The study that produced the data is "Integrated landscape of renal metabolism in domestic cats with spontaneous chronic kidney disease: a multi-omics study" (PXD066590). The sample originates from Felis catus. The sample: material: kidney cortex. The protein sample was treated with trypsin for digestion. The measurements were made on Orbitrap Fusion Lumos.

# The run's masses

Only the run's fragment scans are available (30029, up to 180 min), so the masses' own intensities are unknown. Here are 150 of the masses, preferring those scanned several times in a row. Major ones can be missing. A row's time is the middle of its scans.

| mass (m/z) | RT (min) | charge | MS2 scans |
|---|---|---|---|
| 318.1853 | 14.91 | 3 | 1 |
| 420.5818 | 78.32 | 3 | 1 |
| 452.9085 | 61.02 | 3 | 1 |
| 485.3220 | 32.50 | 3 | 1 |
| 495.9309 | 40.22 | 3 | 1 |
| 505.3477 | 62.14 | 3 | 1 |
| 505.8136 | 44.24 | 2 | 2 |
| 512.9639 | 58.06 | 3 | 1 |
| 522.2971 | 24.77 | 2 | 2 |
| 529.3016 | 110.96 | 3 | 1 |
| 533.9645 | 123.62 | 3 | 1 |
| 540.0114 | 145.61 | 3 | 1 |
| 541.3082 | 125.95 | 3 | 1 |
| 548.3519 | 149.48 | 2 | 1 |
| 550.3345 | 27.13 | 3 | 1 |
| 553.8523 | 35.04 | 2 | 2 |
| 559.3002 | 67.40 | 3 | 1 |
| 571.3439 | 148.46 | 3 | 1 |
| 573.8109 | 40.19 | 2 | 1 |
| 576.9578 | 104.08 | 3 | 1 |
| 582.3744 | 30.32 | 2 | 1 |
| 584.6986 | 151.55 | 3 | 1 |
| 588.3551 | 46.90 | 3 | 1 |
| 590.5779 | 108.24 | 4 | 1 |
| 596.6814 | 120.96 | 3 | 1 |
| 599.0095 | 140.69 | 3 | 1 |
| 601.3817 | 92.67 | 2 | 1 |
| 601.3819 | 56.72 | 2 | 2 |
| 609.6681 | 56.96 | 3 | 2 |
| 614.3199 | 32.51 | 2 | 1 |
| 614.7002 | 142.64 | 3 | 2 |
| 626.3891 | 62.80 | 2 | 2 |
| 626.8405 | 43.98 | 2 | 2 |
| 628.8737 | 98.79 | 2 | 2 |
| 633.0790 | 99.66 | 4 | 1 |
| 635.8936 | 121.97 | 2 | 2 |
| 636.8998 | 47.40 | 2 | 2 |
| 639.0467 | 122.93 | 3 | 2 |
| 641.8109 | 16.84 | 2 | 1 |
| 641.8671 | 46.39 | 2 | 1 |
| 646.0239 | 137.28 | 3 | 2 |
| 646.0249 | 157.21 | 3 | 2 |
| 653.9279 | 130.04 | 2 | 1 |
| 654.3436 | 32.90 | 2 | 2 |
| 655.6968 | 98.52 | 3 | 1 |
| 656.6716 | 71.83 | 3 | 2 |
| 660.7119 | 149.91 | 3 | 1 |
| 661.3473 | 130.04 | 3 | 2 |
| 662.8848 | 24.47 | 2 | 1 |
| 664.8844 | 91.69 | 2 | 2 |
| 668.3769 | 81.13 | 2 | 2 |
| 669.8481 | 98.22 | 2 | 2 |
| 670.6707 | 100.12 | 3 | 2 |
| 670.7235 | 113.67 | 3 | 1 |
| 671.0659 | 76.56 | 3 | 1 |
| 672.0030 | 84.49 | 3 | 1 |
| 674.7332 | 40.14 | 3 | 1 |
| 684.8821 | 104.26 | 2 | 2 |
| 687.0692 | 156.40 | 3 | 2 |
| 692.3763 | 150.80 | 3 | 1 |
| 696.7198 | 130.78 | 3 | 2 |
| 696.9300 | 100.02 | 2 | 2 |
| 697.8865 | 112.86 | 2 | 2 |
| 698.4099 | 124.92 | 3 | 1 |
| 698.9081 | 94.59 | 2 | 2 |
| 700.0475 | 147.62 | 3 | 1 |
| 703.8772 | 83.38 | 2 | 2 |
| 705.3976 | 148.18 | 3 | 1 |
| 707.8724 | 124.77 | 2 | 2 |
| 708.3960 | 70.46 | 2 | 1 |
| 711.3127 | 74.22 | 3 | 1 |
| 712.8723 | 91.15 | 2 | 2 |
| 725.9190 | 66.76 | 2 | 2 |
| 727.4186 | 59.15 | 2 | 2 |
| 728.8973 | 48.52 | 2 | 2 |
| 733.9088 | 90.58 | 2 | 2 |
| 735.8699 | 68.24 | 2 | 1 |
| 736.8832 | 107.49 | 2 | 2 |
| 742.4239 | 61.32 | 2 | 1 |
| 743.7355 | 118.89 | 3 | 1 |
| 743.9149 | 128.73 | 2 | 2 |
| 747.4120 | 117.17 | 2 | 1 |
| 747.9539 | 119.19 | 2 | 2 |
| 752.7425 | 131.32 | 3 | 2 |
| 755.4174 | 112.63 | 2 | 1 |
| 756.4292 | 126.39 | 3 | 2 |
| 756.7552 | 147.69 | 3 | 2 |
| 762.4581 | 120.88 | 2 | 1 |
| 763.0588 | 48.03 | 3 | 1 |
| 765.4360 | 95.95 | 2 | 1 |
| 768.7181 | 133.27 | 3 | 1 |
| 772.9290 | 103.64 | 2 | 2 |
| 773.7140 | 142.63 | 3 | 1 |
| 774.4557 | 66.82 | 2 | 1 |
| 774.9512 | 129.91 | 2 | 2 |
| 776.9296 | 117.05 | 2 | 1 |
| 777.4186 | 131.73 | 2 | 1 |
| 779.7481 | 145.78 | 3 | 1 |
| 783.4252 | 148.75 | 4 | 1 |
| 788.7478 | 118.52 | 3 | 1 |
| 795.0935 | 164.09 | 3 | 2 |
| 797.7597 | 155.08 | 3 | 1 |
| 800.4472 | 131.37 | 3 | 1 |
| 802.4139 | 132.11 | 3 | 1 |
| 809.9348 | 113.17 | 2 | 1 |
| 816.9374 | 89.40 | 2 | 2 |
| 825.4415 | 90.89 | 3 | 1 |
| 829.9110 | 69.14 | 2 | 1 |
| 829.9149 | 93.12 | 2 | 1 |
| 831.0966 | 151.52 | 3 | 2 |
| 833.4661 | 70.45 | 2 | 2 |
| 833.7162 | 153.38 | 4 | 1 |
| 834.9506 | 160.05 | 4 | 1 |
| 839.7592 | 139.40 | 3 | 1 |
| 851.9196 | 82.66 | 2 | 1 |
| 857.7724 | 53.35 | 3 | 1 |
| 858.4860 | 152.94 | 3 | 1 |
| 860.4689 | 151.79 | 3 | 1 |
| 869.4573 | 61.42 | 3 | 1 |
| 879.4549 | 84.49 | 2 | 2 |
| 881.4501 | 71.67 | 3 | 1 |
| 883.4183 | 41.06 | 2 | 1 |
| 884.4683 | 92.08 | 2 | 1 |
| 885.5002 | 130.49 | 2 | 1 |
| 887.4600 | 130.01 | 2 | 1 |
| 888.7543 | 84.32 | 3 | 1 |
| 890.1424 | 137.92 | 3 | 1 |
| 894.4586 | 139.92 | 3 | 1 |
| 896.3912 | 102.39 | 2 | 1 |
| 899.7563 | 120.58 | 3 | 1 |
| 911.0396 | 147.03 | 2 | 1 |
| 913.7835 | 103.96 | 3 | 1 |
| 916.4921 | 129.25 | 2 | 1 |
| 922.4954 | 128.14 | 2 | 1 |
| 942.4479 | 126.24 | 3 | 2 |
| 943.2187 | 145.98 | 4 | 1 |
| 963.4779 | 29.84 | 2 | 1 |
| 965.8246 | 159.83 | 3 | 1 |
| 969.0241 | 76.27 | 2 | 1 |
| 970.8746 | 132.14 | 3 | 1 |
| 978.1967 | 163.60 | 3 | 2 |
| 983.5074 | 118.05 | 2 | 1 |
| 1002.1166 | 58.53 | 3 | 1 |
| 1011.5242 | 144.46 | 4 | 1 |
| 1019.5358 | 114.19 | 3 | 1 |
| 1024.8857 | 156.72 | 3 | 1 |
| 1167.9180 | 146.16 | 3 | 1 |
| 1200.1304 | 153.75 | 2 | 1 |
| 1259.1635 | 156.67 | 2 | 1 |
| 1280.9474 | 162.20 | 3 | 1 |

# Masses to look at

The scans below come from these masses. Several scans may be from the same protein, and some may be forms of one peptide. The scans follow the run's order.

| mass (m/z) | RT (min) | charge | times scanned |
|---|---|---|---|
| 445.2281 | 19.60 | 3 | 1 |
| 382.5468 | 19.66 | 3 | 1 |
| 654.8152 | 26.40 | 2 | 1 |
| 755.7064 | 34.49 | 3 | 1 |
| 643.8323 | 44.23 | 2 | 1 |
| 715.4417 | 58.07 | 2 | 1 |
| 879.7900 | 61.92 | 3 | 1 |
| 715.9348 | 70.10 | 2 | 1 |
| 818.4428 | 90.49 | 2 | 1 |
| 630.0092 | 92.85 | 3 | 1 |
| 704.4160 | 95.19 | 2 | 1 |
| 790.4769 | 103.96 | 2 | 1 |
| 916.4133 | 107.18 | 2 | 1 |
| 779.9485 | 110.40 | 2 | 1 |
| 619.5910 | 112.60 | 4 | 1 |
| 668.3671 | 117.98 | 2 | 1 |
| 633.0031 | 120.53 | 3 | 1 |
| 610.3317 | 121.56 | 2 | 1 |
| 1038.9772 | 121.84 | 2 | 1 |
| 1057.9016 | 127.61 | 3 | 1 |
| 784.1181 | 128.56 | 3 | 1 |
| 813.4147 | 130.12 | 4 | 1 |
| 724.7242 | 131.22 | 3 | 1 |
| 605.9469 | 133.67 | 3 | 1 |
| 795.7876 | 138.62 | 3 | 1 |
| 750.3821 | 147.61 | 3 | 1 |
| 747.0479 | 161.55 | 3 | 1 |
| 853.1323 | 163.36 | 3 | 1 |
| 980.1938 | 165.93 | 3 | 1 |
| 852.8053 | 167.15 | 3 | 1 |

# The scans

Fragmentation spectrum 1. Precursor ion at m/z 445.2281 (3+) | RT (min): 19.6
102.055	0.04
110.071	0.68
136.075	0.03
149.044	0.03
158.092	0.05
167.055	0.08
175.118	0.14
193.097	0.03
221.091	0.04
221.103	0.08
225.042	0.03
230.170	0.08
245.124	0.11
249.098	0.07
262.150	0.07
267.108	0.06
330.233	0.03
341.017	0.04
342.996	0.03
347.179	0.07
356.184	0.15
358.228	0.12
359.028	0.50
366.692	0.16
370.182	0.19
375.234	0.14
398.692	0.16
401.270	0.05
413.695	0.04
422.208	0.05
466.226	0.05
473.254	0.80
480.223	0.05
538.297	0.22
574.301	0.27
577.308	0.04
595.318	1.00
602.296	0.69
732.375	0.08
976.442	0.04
ID: [TMT6plex]-QDEHGYISR, very strong, 99%
From: Heat shock protein beta-1 (HSPB1, M3WWP2)
Ion assignments:
595.318,y5
473.254,b2
602.296,b3
110.071,immonium H
574.301,a3
538.297,y4
370.182,b4 2+
398.692,b5 2+
366.692,y6 2+
375.234,y3
175.118,y1
358.228,b1
245.124,y2-NH3
230.170,intact tag
732.375,y6
262.150,y2
249.098,int. EH-H2O
267.108,int. EH
422.208,y7-H2O 2+
158.092,y1-NH3
480.223,b6 2+
102.055,immonium E
221.091,int. GY
577.308,y5-H2O
976.442,y8
136.075,immonium Y
330.233,a1
193.097,int. GY-CO

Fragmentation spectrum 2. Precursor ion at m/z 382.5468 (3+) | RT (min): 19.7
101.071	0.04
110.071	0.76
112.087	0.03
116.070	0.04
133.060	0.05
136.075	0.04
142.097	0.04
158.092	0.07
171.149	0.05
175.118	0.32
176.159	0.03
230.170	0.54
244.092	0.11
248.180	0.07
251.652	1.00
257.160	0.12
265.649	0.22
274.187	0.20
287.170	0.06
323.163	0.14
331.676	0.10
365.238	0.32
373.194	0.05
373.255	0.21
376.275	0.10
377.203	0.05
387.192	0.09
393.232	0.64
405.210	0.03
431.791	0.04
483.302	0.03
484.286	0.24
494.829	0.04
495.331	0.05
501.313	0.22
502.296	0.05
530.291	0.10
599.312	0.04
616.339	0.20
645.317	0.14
ID: [TMT6plex]-YHDQVVR, very strong, 99%
From: Leukotriene A(4) hydrolase (LTA4H, A0ABI7XWI5)
Ion assignments:
110.071,immonium H
393.232,b1
230.170,intact tag
175.118,y1
365.238,a1
484.286,y4-NH3
501.313,y4
265.649,b2 2+
373.255,y3
616.339,y5
274.187,y2
323.163,b3 2+
645.317,b3
257.160,y2-NH3
244.092,int. DQ
530.291,b2
387.192,b4 2+
158.092,y1-NH3
377.203,y6 2+
502.296,a2
101.071,immonium Q
599.312,y5-NH3
136.075,immonium Y
483.302,y4-H2O
112.087,immonium R-NH3

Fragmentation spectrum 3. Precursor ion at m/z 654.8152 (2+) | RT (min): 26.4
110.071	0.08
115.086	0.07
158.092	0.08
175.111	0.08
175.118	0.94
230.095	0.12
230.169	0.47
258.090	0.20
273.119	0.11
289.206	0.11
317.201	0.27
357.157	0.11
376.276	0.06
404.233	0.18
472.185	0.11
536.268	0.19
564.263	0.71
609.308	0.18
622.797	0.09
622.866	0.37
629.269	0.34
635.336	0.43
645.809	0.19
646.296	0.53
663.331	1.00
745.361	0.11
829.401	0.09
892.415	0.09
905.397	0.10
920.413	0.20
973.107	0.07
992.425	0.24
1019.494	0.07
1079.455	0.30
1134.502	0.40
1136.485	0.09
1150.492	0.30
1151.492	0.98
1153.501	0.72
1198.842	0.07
ID: [TMT6plex]-SSC[Carbamidomethyl]VPC[Carbamidomethyl]VDR, very strong, 99%
From: Serotransferrin (TF, A0ABI7XZV6)
Ion assignments:
663.331,b4
175.118,y1
564.263,b3
646.296,y5
230.169,intact tag
635.336,a4
1134.502,b8
629.269,y5-NH3
317.201,b1
992.425,y8
920.413,b6
258.090,int. PC[Carbamidomethyl]
645.809,precursor-H2O 2+
536.268,a3
404.233,b2
230.095,int. PC[Carbamidomethyl]-CO
357.157,int. C[Carbamidomethyl]VP
273.119,y2-NH3
745.361,y6
472.185,int. PC[Carbamidomethyl]VD
289.206,a1
905.397,y7
892.415,a6
158.092,y1-NH3

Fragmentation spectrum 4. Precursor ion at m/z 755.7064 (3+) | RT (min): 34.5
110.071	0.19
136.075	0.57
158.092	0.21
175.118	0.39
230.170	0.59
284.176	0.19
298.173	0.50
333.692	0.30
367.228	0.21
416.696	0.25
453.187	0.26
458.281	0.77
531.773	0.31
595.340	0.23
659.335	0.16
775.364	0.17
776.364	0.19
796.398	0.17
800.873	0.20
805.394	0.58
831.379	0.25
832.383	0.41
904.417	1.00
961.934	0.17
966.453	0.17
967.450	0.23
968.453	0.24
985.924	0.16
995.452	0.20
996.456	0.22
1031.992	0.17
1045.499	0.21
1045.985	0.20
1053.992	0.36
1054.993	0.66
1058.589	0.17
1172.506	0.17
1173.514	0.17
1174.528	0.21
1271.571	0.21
ID: [TMT6plex]-LDHAFC[Carbamidomethyl]TETRPYNQGAR, strong, 90%
From: Methylthioribose-1-phosphate isomerase (MRI1, A0ABI8AST3)
Ion assignments:
904.417,y15 2+
458.281,b2
230.170,intact tag
805.394,y7
136.075,immonium Y
298.173,b3 2+
175.118,y1
531.773,y9 2+
333.692,b4 2+
595.340,b3
158.092,y1-NH3
110.071,immonium H
961.934,y16 2+

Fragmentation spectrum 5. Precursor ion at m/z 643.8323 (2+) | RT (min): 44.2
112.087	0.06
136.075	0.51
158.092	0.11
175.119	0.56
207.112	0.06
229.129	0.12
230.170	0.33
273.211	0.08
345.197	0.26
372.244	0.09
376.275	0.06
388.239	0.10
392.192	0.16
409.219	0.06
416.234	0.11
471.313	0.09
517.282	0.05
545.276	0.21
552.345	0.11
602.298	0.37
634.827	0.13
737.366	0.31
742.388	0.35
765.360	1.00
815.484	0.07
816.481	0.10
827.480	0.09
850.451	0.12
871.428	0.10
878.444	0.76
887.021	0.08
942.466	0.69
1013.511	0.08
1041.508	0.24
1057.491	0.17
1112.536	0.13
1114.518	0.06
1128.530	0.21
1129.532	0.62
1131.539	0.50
ID: [TMT6plex]-DAEGYIYAR, very strong, 99%
From: N-acyl-aliphatic-L-amino acid amidohydrolase (GFUS, A0ABI8A0W7)
Ion assignments:
765.360,b5
878.444,b6
942.466,y8
175.119,y1
136.075,immonium Y
602.298,b4
742.388,y6
230.170,intact tag
737.366,a5
345.197,b1
1041.508,b7
545.276,b3
392.192,y3-NH3
1112.536,b8
634.827,precursor-H2O 2+
850.451,a6
229.129,y2-NH3
416.234,b2
158.092,y1-NH3
871.428,y7
388.239,a2
1013.511,a7
409.219,y3
112.087,immonium R-NH3
517.282,a3

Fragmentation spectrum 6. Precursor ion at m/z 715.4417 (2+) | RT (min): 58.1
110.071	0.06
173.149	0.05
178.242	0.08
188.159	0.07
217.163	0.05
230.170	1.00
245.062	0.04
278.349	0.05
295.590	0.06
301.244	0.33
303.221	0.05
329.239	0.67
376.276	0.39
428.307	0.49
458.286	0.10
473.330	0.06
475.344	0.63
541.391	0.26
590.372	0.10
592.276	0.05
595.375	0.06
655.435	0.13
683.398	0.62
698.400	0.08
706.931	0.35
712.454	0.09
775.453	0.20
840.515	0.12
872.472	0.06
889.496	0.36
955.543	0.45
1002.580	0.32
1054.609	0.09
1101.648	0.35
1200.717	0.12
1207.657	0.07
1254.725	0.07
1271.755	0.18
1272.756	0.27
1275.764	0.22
ID: [TMT6plex]-VVINGQDVK[TMT6plex], very strong, 99%
From: Leukotriene A(4) hydrolase (LTA4H, A0ABI7XWI5)
Ion assignments:
230.170,intact tag
329.239,b1
475.344,y2
428.307,b2
955.543,b7
376.276,y1
889.496,y6
706.931,precursor-NH3 2+
1101.648,y8
301.244,a1
1002.580,y7
541.391,b3
775.453,y5
655.435,b4
840.515,b6
590.372,y3
712.454,b5
1054.609,b8
872.472,y6-NH3

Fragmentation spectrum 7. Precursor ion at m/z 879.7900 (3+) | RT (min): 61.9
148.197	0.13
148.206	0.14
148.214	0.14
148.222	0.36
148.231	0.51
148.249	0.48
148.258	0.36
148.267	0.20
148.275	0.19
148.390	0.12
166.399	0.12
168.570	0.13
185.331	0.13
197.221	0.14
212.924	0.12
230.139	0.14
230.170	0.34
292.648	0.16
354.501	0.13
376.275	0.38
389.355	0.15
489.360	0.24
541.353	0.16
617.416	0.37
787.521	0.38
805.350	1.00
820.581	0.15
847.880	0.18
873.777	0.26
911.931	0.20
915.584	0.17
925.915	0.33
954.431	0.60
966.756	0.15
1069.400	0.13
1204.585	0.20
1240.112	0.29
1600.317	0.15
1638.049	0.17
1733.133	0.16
ID: [TMT6plex]-TQSEREEAC[Carbamidomethyl]SSDLQGIQLK[TMT6plex], strong, 90%
From: KIAA1210 (PCLO, A0ABI7VVA1)
Ion assignments:
805.350,b12 2+
954.431,b15 2+
787.521,y5
376.275,y1
617.416,y3
230.170,intact tag
925.915,b14 2+
873.777,precursor-H2O 3+
489.360,y2
915.584,y6

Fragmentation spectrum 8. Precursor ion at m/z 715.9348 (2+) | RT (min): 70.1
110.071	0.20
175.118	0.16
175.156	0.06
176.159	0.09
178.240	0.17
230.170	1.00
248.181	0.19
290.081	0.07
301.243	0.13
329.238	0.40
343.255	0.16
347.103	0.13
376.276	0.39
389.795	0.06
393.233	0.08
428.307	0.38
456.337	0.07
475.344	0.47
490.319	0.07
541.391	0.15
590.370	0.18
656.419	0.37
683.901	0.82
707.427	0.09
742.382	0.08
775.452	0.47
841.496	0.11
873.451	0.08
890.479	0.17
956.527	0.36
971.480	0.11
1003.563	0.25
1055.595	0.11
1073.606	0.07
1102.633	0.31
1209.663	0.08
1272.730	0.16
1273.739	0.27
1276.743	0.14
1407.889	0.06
Relative to scan 6, this peptide measures about 0.99 Da heavier. Recurring here: that scan's b1, b2, b3, y1, y2, y3 and y5. Moved by the same mass: that scan's b4 to 656.419, b6 to 841.496, b7 to 956.527, b8 to 1055.595, y6 to 890.479.
ID: [TMT6plex]-VVIN[Deamidated]GQDVK[TMT6plex], very strong, 99%
From: Leukotriene A(4) hydrolase (LTA4H, A0ABI7XWI5)
Ion assignments:
230.170,intact tag
475.344,y2
775.452,y5
329.238,b1
376.276,y1
428.307,b2
656.419,b4
956.527,b7
1102.633,y8
1003.563,y7
590.370,y3
890.479,y6
541.391,b3
301.243,a1
1055.595,b8
841.496,b6
707.427,precursor-NH3 2+
873.451,y6-NH3

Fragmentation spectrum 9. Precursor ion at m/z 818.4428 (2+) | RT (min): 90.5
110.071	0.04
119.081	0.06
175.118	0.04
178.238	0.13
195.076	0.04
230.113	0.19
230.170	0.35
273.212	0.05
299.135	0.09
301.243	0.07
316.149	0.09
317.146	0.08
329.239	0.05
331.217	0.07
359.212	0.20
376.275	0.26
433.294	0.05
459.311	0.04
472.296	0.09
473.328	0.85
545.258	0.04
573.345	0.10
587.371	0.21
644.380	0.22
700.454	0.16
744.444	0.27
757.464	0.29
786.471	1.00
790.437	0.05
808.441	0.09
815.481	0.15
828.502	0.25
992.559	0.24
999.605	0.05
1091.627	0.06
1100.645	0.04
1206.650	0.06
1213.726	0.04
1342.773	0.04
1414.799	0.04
ID: TQSLDVYELNPK[TMT6plex], very strong, 99%
From: Acid ceramidase (ASAH1, A0ABI7WUS1)
Ion assignments:
473.328,y2
230.170,intact tag
376.275,y1
992.559,y6
587.371,y3
230.113,b2
700.454,y4
299.135,b3-H2O
316.149,int. SLD
317.146,b3
1091.627,y7
1206.650,y8
545.258,b5

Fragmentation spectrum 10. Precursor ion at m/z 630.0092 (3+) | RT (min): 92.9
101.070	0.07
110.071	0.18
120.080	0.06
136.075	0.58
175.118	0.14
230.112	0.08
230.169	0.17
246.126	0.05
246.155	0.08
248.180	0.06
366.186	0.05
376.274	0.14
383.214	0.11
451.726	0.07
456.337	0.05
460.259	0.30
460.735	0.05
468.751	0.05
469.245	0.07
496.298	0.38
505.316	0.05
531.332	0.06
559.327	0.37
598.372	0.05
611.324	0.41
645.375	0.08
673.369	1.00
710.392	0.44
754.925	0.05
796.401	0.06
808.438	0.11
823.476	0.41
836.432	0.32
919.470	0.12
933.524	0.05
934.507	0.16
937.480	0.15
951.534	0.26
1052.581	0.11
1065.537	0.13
ID: [TMT6plex]-TEVNYTQLVDLHAR, very strong, 99%
From: Glutathione peroxidase (GPX4, A0A5Q5AQR1)
Ion assignments:
673.369,b4
136.075,immonium Y
710.392,y6
611.324,y5
823.476,y7
496.298,y4
559.327,b3
836.432,b5
460.259,b2
951.534,y8
110.071,immonium H
230.169,intact tag
934.507,y8-NH3
937.480,b6
175.118,y1
1065.537,b7
919.470,b6-H2O
808.438,a5
1052.581,y9
383.214,y3
645.375,a4
230.112,int. TQ
246.155,y2
101.070,immonium Q
531.332,a3
933.524,y8-H2O
366.186,y3-NH3

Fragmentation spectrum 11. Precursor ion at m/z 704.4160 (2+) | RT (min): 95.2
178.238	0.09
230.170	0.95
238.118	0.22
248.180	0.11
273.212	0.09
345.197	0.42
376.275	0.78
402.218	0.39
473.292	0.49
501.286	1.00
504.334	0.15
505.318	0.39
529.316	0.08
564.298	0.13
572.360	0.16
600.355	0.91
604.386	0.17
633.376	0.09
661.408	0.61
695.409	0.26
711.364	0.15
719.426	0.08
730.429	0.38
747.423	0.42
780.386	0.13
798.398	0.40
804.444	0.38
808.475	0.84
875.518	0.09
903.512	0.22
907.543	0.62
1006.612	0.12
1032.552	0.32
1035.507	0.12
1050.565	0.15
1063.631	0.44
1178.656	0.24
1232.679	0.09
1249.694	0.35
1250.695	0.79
ID: [TMT6plex]-DGVVFGVEK[TMT6plex], very strong, 99%
From: Proteasome subunit alpha type (PSMA3, A0A337SD26)
Ion assignments:
501.286,b3
230.170,intact tag
600.355,b4
808.475,y5
376.275,y1
907.543,y6
661.408,y4
473.292,a3
1063.631,y8
345.197,b1
747.423,b5
505.318,y2
402.218,b2
804.444,b6
1032.552,b8
695.409,precursor-H2O 2+
903.512,b7
604.386,y3
572.360,a4
1006.612,y7
875.518,a7
719.426,a5

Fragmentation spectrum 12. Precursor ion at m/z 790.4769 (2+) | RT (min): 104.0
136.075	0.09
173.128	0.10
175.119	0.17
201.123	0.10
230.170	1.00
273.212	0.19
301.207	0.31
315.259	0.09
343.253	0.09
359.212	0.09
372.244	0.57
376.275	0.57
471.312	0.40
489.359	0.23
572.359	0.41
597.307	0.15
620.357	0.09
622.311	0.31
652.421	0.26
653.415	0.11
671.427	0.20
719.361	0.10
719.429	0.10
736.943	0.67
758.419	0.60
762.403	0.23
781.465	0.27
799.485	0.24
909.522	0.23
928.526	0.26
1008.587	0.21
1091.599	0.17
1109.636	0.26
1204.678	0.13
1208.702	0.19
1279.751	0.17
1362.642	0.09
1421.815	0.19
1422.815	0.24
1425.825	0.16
ID: [TMT6plex]-WRAREYIK[TMT6plex], moderate, 65%; else [TMT6plex]-ITQVSM[Oxidation]VSLK[TMT6plex], very weak, 5%; else anything else, very weak, 30%
From: non-specific serine/threonine protein kinase (AKT3, A0ABI7WWH4), if the peptide is right
Ion assignments, assuming the first:
230.170,intact tag
376.275,y1
572.359,b2
781.465,y4
652.421,y3
928.526,b5
799.485,b4
489.359,y2
1008.587,y6
1091.599,b6
1204.678,b7
136.075,immonium Y

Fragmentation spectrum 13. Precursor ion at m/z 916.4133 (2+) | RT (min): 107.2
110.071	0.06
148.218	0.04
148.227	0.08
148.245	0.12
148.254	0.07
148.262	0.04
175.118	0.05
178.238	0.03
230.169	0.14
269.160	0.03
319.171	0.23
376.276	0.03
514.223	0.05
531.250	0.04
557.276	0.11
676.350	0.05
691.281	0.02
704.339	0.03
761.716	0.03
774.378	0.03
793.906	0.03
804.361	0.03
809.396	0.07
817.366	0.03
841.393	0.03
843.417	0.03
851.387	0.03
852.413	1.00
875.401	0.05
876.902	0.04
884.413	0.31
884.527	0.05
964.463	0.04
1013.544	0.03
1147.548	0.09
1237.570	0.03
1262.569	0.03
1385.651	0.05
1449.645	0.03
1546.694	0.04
ID: [TMT6plex]-M[Oxidation]EDFM[Oxidation]LLC[Carbamidomethyl]PDGSR, strong, 90%
From: Serotransferrin (TF, A0ABI7XZV6)
Ion assignments:
884.413,precursor-CH4SO 2+
319.171,y3
230.169,intact tag
557.276,b3-CH4SO
1147.548,y10-CH4SO
175.118,y1
514.223,y5-NH3
531.250,y5
964.463,b6-CH4SO
1449.645,b10-CH4SO
704.339,b4-CH4SO
1237.570,b8-CH4SO
804.361,y7
691.281,y6

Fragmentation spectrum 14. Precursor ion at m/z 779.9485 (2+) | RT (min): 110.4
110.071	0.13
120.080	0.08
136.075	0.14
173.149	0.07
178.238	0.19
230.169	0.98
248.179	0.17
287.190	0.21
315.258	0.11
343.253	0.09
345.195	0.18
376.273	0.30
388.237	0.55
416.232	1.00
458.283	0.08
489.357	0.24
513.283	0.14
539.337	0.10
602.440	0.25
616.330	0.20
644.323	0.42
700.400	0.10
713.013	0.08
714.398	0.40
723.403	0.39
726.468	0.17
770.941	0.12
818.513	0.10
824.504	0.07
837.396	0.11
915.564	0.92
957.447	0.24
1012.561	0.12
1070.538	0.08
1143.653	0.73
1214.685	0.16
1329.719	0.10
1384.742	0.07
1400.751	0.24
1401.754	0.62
ID: [TMT6plex]-GEPMPSELK[TMT6plex]L, very strong, 99%
From: Glyoxylate and hydroxypyruvate reductase (GRHPR, A0ABI7WNE2)
Ion assignments:
416.232,b2
230.169,intact tag
915.564,y6
1143.653,y8
388.237,a2
644.323,b4
714.398,b9 2+
602.440,y3
957.447,b7
489.357,y2
287.190,b1
616.330,a4
513.283,b3
770.941,precursor-H2O 2+
818.513,y5
458.283,y6 2+
1070.538,b8

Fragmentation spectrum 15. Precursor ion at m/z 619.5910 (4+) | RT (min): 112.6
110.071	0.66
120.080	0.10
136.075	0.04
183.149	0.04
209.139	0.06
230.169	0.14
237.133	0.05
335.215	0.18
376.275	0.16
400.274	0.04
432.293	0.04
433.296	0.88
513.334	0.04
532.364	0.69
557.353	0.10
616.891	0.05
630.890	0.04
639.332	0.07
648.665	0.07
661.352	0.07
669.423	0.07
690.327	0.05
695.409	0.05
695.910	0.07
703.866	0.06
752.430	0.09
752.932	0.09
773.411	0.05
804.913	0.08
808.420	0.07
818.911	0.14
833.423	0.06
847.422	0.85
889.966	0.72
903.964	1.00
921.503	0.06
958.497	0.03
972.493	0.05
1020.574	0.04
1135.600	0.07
ID: [TMT6plex]-GITC[Carbamidomethyl]FLVDRDTEGLHVGK[TMT6plex], very strong, 99%
From: Short/branched chain specific acyl-CoA dehydrogenase, mitochondrial (ACADSB, A0ABI7X857)
Ion assignments:
903.964,b14 2+
433.296,y2
847.422,b13 2+
532.364,y3
110.071,immonium H
335.215,y4 2+
376.275,y1
818.911,b12 2+
230.169,intact tag
120.080,immonium F
808.420,b5
648.665,b15 3+
661.352,b4
669.423,y4
1135.600,b8
921.503,b6
209.139,int. HV-CO
703.866,b10 2+
237.133,int. HV
972.493,b15 2+
400.274,b2
1020.574,b7

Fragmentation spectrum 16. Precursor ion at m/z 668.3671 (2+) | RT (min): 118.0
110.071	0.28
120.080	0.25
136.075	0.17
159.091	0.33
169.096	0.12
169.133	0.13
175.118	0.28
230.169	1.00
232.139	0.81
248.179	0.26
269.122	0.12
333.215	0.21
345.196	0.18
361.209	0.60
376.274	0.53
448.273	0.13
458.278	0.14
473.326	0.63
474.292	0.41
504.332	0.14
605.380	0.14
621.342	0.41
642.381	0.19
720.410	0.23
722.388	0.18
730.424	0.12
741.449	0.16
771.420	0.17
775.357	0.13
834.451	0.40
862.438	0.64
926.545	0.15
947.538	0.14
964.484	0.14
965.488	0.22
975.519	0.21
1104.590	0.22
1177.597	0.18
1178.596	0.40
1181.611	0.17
ID: [TMT6plex]-MLPAVTFDGR, very strong, 99%
From: UDP-N-acetylglucosamine pyrophosphorylase 1 like 1 (UAP1L1, A0ABI7Z7D8)
Ion assignments:
230.169,intact tag
232.139,y2
862.438,y8
361.209,b1
474.292,b2
175.118,y1
120.080,immonium F
1104.590,b8
975.519,y9
333.215,a1
642.381,b4
741.449,b5

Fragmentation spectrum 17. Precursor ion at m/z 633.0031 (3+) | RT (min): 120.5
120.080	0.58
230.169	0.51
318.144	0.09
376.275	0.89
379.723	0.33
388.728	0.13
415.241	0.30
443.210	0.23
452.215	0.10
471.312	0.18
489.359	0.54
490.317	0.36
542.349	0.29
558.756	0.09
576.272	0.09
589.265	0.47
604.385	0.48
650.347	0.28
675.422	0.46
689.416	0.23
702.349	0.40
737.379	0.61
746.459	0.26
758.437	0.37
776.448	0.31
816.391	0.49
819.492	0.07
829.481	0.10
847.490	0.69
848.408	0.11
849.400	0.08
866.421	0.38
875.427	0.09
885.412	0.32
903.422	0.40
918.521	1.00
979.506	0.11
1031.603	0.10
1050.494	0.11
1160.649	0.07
ID: [TMT6plex]-EDDLNSFTAADLK[TMT6plex], very strong, 99%
From: Leukotriene A(4) hydrolase (LTA4H, A0ABI7XWI5)
Ion assignments:
376.275,y1
120.080,immonium F
489.359,y2
230.169,intact tag
816.391,b5
604.385,y3
589.265,b3
675.422,y4
903.422,b6
702.349,b4
885.412,b6-H2O
746.459,y5
1050.494,b7
875.427,a6
Looks chimeric with: [TMT6plex]-LQAFSAAIESC[Carbamidomethyl]NK[TMT6plex]/3 at m/z 633.01, with b2 471.312, y2 490.317, b3 542.349, y3 650.347, b4 689.416, y4 737.379, b5 776.448, b6 847.490, y5 866.421, b7 918.521, y6 979.506, b8 1031.603, b9 1160.649

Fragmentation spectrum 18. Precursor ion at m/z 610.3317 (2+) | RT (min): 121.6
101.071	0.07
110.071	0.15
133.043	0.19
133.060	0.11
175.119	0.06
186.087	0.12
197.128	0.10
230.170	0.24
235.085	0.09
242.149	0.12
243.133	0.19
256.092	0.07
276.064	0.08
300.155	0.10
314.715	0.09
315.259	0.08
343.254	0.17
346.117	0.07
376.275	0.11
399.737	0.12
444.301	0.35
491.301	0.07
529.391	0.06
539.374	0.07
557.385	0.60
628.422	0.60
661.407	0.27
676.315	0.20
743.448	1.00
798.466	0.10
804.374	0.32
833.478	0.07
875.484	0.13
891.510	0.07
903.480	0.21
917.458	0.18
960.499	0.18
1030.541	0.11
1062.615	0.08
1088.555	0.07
ID: [TMT6plex]-ITIADC[Carbamidomethyl]GQI, very strong, 99%
From: Peptidyl-prolyl cis-trans isomerase A (PPIA, Q8HXS3)
Ion assignments:
743.448,b5
628.422,b4
557.385,b3
444.301,b2
230.170,intact tag
903.480,b6
243.133,y2-NH3
133.043,immonium C(cam)
960.499,b7
343.254,b1
875.484,a6
186.087,int. GQ
242.149,y2-H2O
300.155,y3-NH3
276.064,int. DC[Carbamidomethyl]
315.259,a1
1088.555,b8
101.071,immonium Q
539.374,b3-H2O
346.117,int. C[Carbamidomethyl]GQ
529.391,a3

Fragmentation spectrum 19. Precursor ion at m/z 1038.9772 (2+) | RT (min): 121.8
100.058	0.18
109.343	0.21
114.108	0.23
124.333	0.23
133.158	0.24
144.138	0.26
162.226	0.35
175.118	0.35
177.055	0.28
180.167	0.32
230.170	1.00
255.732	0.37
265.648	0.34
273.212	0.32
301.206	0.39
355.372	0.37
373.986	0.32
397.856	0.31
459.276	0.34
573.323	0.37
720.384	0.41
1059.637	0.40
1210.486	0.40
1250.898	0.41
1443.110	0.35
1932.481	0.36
ID: [TMT6plex]-AASNFFMSSC[Carbamidomethyl]VPC[Carbamidomethyl]VDR, strong, 90%
From: Serotransferrin (TF, A0ABI7XZV6)
Ion assignments:
230.170,intact tag
720.384,b5
1210.486,y10
301.206,b1
573.323,b4
175.118,y1
459.276,b3
273.212,a1

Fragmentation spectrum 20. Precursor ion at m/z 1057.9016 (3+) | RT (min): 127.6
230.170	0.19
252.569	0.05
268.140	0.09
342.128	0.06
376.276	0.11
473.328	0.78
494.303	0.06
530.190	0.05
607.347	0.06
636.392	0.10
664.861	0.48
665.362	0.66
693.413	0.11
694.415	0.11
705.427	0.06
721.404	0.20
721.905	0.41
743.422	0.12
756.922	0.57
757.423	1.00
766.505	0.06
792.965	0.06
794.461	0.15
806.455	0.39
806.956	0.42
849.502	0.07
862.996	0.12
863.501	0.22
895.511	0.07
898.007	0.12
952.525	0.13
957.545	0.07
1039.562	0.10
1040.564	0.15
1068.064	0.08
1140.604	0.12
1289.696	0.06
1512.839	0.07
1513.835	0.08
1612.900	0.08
ID: not identified

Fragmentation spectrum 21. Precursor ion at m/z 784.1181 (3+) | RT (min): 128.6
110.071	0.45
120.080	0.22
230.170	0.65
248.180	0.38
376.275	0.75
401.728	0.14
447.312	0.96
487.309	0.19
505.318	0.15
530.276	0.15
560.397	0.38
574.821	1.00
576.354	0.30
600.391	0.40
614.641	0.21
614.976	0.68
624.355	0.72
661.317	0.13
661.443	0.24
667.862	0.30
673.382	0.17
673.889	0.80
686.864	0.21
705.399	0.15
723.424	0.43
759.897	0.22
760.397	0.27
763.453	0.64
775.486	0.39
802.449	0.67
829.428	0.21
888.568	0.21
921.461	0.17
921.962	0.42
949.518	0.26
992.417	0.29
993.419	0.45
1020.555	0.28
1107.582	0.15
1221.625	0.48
ID: [TMT6plex]-VGTIYEGASNIQLNTIAK[TMT6plex], very strong, 99%
From: Short/branched chain specific acyl-CoA dehydrogenase, mitochondrial (ACADSB, A0ABI7X857)
Ion assignments:
447.312,y2
376.275,y1
230.170,intact tag
763.453,b5
1221.625,b10
600.391,b4
775.486,y5
560.397,y3
1020.555,b8
949.518,b7
661.443,y4
888.568,y6
487.309,b3
1107.582,b9

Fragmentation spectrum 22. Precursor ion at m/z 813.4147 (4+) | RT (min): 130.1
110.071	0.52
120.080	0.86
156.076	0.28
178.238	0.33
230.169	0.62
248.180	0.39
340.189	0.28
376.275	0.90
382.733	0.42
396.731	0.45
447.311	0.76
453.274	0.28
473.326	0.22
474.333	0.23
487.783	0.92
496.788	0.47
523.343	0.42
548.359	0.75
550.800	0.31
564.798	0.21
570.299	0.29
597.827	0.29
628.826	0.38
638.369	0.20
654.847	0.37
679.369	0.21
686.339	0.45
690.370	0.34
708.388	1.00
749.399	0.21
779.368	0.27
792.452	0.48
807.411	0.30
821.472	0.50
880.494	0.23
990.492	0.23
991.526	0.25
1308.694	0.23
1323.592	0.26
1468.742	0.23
ID: [TMT6plex]-HTGPGILSMANAGPNTN[Deamidated]GSQFFIC[Carbamidomethyl]TAK[TMT6plex], moderate, 70%; else [TMT6plex]-HTGPGILSMANAGPN[Deamidated]TNGSQFFIC[Carbamidomethyl]TAK[TMT6plex], very weak, 15%; else anything else, very weak, 15%
From: Peptidyl-prolyl cis-trans isomerase A (PPIA, Q8HXS3)
Ion assignments, assuming the first:
708.388,y4
487.783,b8-H2O 2+
376.275,y1
120.080,immonium F
447.311,y2
548.359,y3
230.169,intact tag
110.071,immonium H
821.472,y5
792.452,b6
496.788,b8 2+
396.731,b6 2+
654.847,b11 2+
690.370,b12 2+
597.827,b10 2+
453.274,b7 2+
340.189,b5 2+
1308.694,b11
679.369,b5

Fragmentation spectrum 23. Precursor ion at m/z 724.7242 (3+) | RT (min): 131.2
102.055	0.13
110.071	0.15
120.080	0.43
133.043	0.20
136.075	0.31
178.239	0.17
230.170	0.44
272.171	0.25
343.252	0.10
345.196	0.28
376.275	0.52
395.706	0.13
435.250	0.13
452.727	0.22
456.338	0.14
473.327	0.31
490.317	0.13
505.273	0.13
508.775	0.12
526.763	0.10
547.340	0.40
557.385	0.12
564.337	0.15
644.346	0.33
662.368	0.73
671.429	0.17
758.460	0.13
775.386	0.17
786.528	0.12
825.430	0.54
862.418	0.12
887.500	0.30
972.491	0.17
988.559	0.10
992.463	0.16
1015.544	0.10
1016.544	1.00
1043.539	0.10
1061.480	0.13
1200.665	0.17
ID: [TMT6plex]-LITNSEEIAFYN[Deamidated]GNK[TMT6plex], very strong, 99%
From: ATP binding cassette subfamily D member 3 (ABCD3, A0ABI7Y363)
Ion assignments:
1016.544,b7
662.368,y4
825.430,y5
376.275,y1
230.170,intact tag
120.080,immonium F
547.340,y3
136.075,immonium Y
887.500,b6
972.491,y6
671.429,b4
1200.665,b9
456.338,b2
490.317,y2
102.055,immonium E
758.460,b5
557.385,b3
1043.539,y7
343.252,b1

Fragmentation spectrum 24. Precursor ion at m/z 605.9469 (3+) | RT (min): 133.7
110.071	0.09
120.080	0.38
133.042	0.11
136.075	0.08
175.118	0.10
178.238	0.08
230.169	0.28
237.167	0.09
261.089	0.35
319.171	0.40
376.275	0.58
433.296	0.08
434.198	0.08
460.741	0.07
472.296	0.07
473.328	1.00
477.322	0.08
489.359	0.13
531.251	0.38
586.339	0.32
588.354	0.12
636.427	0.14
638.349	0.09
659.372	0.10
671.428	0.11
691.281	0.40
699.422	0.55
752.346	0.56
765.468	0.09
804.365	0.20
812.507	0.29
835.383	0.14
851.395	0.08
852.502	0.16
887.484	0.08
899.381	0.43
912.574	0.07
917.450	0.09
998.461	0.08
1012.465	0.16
Compared with scan 13, the neutral mass is about 15.99 Da lighter. Recurring here: that scan's y1, y3, y5, y6 and y7.
ID: [TMT6plex]-MEDFM[Oxidation]LLC[Carbamidomethyl]PDGSR, very strong, 98%
From: Serotransferrin (TF, A0ABI7XZV6)
Ion assignments:
752.346,b4
899.381,b5
691.281,y6
319.171,y3
120.080,immonium F
531.251,y5
230.169,intact tag
804.365,y7
1012.465,b6
835.383,b5-CH4SO
133.042,immonium C(cam)
175.118,y1
917.450,y8
434.198,y4

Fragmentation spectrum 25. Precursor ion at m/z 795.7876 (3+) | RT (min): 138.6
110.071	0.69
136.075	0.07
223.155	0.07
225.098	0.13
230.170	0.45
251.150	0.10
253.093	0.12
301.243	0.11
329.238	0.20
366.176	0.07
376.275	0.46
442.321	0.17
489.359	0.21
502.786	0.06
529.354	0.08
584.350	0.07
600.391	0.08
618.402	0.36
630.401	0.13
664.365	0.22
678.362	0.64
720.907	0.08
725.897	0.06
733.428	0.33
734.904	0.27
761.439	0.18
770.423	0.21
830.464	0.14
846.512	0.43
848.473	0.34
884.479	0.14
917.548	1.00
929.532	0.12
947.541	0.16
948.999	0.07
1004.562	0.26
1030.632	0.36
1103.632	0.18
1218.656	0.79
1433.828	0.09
ID: [TMT6plex]-VISTMSVGVDHLALDEIK[TMT6plex], very strong, 99%
From: Glyoxylate and hydroxypyruvate reductase (GRHPR, A0ABI7WNE2)
Ion assignments:
917.548,y6
1218.656,b10
110.071,immonium H
678.362,b11 2+
376.275,y1
230.170,intact tag
846.512,y5
1030.632,y7
618.402,y3
848.473,b6
733.428,y4
734.904,b12 2+
1004.562,b8
489.359,y2
770.423,b13 2+
329.238,b1
761.439,b5
1103.632,b9
442.321,b2
947.541,b7
830.464,b6-H2O
884.479,b15 2+
225.098,int. DH-CO
630.401,b4
253.093,int. DH
929.532,b7-H2O
301.243,a1
251.150,int. HL
529.354,b3
600.391,y3-H2O
223.155,int. HL-CO
366.176,int. DHL
948.999,b16 2+
584.350,y8 2+
725.897,b12-H2O 2+

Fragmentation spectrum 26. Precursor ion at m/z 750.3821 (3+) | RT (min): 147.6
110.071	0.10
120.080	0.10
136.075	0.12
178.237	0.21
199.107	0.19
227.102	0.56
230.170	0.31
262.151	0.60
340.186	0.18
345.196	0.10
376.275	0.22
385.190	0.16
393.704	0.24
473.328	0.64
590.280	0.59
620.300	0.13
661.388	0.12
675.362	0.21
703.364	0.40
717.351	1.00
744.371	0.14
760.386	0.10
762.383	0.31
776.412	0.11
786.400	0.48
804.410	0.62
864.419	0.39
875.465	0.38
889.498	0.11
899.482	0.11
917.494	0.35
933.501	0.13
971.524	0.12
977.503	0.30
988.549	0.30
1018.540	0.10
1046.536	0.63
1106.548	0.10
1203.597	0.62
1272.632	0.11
ID: [TMT6plex]-DMNLTLEPEIFPAATDSR, very strong, 99%
From: N-acyl-aliphatic-L-amino acid amidohydrolase (GFUS, A0ABI8A0W7)
Ion assignments:
717.351,y7
1046.536,b7
1203.597,y11
804.410,b5
262.151,y2
590.280,b3
227.102,int. EP
786.400,b5-H2O
703.364,b4
864.419,y8
917.494,b6
230.170,intact tag
977.503,y9
199.107,int. EP-CO
340.186,int. LEP
744.371,precursor-H2O 3+
620.300,y6
1272.632,b9
889.498,a6
899.482,b6-H2O
776.412,a5
1018.540,a7
1106.548,y10
120.080,immonium F
345.196,b1

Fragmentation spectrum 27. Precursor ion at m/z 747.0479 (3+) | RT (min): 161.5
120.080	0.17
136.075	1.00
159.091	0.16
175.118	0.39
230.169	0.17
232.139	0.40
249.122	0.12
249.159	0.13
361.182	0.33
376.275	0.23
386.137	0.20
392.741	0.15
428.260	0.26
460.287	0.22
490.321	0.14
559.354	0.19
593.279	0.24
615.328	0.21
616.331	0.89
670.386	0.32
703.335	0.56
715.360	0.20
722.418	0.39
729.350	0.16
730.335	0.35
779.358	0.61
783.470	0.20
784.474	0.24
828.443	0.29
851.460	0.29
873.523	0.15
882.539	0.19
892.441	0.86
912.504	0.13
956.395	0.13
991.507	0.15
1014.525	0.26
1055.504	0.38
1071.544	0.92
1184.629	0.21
ID: [TMT6plex]-M[Oxidation]DTWLYLGYEYVTALR, very strong, 99%
From: Serotransferrin (TF, A0ABI7XZV6)
Ion assignments:
136.075,immonium Y
1071.544,y9
892.441,b5
779.358,b4
722.418,y6
175.118,y1
1055.504,b6
851.460,y7
828.443,b5-CH4SO
1014.525,y8
593.279,b3
460.287,y4
1184.629,y10
715.360,b4-CH4SO
559.354,y5
230.169,intact tag
159.091,immonium W
991.507,b6-CH4SO

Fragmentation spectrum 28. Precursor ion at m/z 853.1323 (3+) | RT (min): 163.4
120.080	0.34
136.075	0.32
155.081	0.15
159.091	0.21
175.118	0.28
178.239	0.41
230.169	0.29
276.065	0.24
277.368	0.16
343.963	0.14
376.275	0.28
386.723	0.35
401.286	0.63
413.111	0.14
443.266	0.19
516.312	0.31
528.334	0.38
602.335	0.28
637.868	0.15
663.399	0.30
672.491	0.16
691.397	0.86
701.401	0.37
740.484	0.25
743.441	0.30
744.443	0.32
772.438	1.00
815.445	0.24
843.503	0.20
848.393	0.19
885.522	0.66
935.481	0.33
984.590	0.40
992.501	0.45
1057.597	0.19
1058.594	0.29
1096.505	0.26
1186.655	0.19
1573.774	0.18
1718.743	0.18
ID: [TMT6plex]-VDASVALVC[Carbamidomethyl]DLQNTVINN[Deamidated]LIR, very strong, 98%
From: Short/branched chain specific acyl-CoA dehydrogenase, mitochondrial (ACADSB, A0ABI7X857)
Ion assignments:
772.438,b6
885.522,b7
401.286,y3
984.590,b8
701.401,b5
744.443,a6
516.312,y4
743.441,y6
230.169,intact tag
175.118,y1
602.335,b4
1057.597,y9

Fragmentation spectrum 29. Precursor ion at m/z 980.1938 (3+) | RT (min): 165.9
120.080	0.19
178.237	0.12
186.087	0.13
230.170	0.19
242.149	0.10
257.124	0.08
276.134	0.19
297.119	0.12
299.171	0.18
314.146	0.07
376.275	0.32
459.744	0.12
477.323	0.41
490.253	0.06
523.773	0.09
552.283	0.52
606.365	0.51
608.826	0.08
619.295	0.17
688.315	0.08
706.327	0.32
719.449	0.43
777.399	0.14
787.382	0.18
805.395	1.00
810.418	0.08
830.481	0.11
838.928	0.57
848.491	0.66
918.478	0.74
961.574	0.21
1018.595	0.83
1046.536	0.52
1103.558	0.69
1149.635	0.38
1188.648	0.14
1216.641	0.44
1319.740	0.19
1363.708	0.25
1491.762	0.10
ID: [TMT6plex]-MEESVIQGLFQQGLMGIEIETK[TMT6plex], very strong, 99%
From: Short/branched chain specific acyl-CoA dehydrogenase, mitochondrial (ACADSB, A0ABI7X857)
Ion assignments:
805.395,b5
1018.595,y7
918.478,b6
1103.558,b8
848.491,y5
1046.536,b7
606.365,y3
1216.641,b9
719.449,y4
477.323,y2
1149.635,y8
706.327,b4
376.275,y1
1363.708,b10
961.574,y6
276.134,int. FQ
230.170,intact tag
1319.740,y10
120.080,immonium F
787.382,b5-H2O
299.171,int. IQG
619.295,b3
777.399,a5
1188.648,a9
186.087,int. QG
830.481,y5-H2O
242.149,int. IQ
1491.762,b11
257.124,int. QQ
688.315,b4-H2O
314.146,int. QQG
490.253,b2

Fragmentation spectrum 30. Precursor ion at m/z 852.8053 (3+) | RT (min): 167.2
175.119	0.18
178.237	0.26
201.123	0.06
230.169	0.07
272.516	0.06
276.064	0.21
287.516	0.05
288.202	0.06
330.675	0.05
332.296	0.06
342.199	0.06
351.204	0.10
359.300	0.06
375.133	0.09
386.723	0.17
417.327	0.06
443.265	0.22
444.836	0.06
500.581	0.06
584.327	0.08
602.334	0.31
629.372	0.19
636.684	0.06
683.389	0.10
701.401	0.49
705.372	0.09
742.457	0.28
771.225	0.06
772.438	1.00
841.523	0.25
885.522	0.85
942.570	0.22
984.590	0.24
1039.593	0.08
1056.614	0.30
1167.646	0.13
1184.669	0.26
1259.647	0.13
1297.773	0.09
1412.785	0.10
Compared with scan 28, the neutral mass is about 0.98 Da lighter. Recurring here: scan 28's b4, b5, b6, b7, b8 and y1. Moved by the same mass: that scan's y6 to 742.457, y9 to 1056.614.
ID: [TMT6plex]-VDASVALVC[Carbamidomethyl]DLQNTVINNLIR, very strong, 99%
From: Short/branched chain specific acyl-CoA dehydrogenase, mitochondrial (ACADSB, A0ABI7X857)
Ion assignments:
772.438,b6
885.522,b7
701.401,b5
602.334,b4
1056.614,y9
742.457,y6
1184.669,y10
841.523,y7
984.590,b8
942.570,y8
276.064,int. C[Carbamidomethyl]D
629.372,y5
175.119,y1
1259.647,b10
1167.646,y10-NH3
683.389,b5-H2O
1412.785,y12
375.133,int. VC[Carbamidomethyl]D
584.327,b4-H2O
1039.593,y9-NH3
230.169,intact tag
288.202,y2
201.123,int. TV

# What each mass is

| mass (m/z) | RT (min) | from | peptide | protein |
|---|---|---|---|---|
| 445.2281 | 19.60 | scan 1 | [TMT6plex]-QDEHGYISR | HSPB1 |
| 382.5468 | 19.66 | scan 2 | [TMT6plex]-YHDQVVR | LTA4H |
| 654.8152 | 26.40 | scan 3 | [TMT6plex]-SSC[Carbamidomethyl]VPC[Carbamidomethyl]VDR | Serotransferrin (A0ABI7XZV6) |
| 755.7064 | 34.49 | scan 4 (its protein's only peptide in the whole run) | [TMT6plex]-LDHAFC[Carbamidomethyl]TETRPYNQGAR | MRI1 (rests on one peptide) |
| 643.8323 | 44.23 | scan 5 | [TMT6plex]-DAEGYIYAR | GFUS |
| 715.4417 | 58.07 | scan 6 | [TMT6plex]-VVINGQDVK[TMT6plex] | LTA4H |
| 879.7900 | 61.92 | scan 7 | [TMT6plex]-TQSEREEAC[Carbamidomethyl]SSDLQGIQLK[TMT6plex] | PCLO |
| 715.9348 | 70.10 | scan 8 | [TMT6plex]-VVIN[Deamidated]GQDVK[TMT6plex] | LTA4H |
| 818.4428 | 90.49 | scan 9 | TQSLDVYELNPK[TMT6plex] | ASAH1 |
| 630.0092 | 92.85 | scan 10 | [TMT6plex]-TEVNYTQLVDLHAR | GPX4 |
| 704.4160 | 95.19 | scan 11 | [TMT6plex]-DGVVFGVEK[TMT6plex] | PSMA3 |
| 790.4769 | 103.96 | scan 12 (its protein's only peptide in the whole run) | [TMT6plex]-WRAREYIK[TMT6plex] (uncertain) | AKT3, if the peptide is right (rests on one peptide) |
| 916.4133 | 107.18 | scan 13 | [TMT6plex]-M[Oxidation]EDFM[Oxidation]LLC[Carbamidomethyl]PDGSR | Serotransferrin (A0ABI7XZV6) |
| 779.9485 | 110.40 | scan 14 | [TMT6plex]-GEPMPSELK[TMT6plex]L | GRHPR |
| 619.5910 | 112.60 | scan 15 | [TMT6plex]-GITC[Carbamidomethyl]FLVDRDTEGLHVGK[TMT6plex] | ACADSB |
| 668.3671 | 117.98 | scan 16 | [TMT6plex]-MLPAVTFDGR | UAP1L1 |
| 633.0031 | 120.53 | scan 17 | [TMT6plex]-EDDLNSFTAADLK[TMT6plex] | LTA4H |
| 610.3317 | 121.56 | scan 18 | [TMT6plex]-ITIADC[Carbamidomethyl]GQI | PPIA |
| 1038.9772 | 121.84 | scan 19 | [TMT6plex]-AASNFFMSSC[Carbamidomethyl]VPC[Carbamidomethyl]VDR | Serotransferrin (A0ABI7XZV6) |
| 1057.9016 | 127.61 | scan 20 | unlabelled | - |
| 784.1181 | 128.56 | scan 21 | [TMT6plex]-VGTIYEGASNIQLNTIAK[TMT6plex] | ACADSB |
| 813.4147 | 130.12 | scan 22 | [TMT6plex]-HTGPGILSMANAGPNTN[Deamidated]GSQFFIC[Carbamidomethyl]TAK[TMT6plex] (site uncertain) | PPIA |
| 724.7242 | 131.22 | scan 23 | [TMT6plex]-LITNSEEIAFYN[Deamidated]GNK[TMT6plex] | ABCD3 |
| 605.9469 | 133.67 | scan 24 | [TMT6plex]-MEDFM[Oxidation]LLC[Carbamidomethyl]PDGSR | Serotransferrin (A0ABI7XZV6) |
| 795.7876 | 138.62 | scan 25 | [TMT6plex]-VISTMSVGVDHLALDEIK[TMT6plex] | GRHPR |
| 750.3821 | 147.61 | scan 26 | [TMT6plex]-DMNLTLEPEIFPAATDSR | GFUS |
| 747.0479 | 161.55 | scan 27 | [TMT6plex]-M[Oxidation]DTWLYLGYEYVTALR | Serotransferrin (A0ABI7XZV6) |
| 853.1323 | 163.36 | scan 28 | [TMT6plex]-VDASVALVC[Carbamidomethyl]DLQNTVINN[Deamidated]LIR | ACADSB |
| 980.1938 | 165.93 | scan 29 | [TMT6plex]-MEESVIQGLFQQGLMGIEIETK[TMT6plex] | ACADSB |
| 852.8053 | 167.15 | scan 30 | [TMT6plex]-VDASVALVC[Carbamidomethyl]DLQNTVINNLIR | ACADSB |

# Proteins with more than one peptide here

- Scans 2, 6, 8 and 17: 3 peptides of Leukotriene A(4) hydrolase (LTA4H, A0ABI7XWI5). These scans cover residues 65-73, 489-501 and 589-595 of its 619 residues.
- Scans 3, 13, 19, 24 and 27: 4 peptides of Serotransferrin (TF, A0ABI7XZV6). These scans cover residues 168-183, 333-348 and 585-597 of its 708 residues.
- Scans 5 and 26: 2 peptides of N-acyl-aliphatic-L-amino acid amidohydrolase (GFUS, A0ABI8A0W7). These scans cover residues 151-159 and 383-400 of its 458 residues.
- Scans 14 and 25: 2 peptides of Glyoxylate and hydroxypyruvate reductase (GRHPR, A0ABI7WNE2). These scans cover residues 175-192 and 417-426 of its 426 residues.
- Scans 15, 21, 28, 29 and 30: 4 peptides of Short/branched chain specific acyl-CoA dehydrogenase, mitochondrial (ACADSB, A0ABI7X857). These scans cover residues 125-146, 167-187, 267-284 and 445-462 of its 468 residues.
- Scans 18 and 22: 2 peptides of Peptidyl-prolyl cis-trans isomerase A (PPIA, Q8HXS3). These scans cover residues 92-118 and 156-164 of its 164 residues.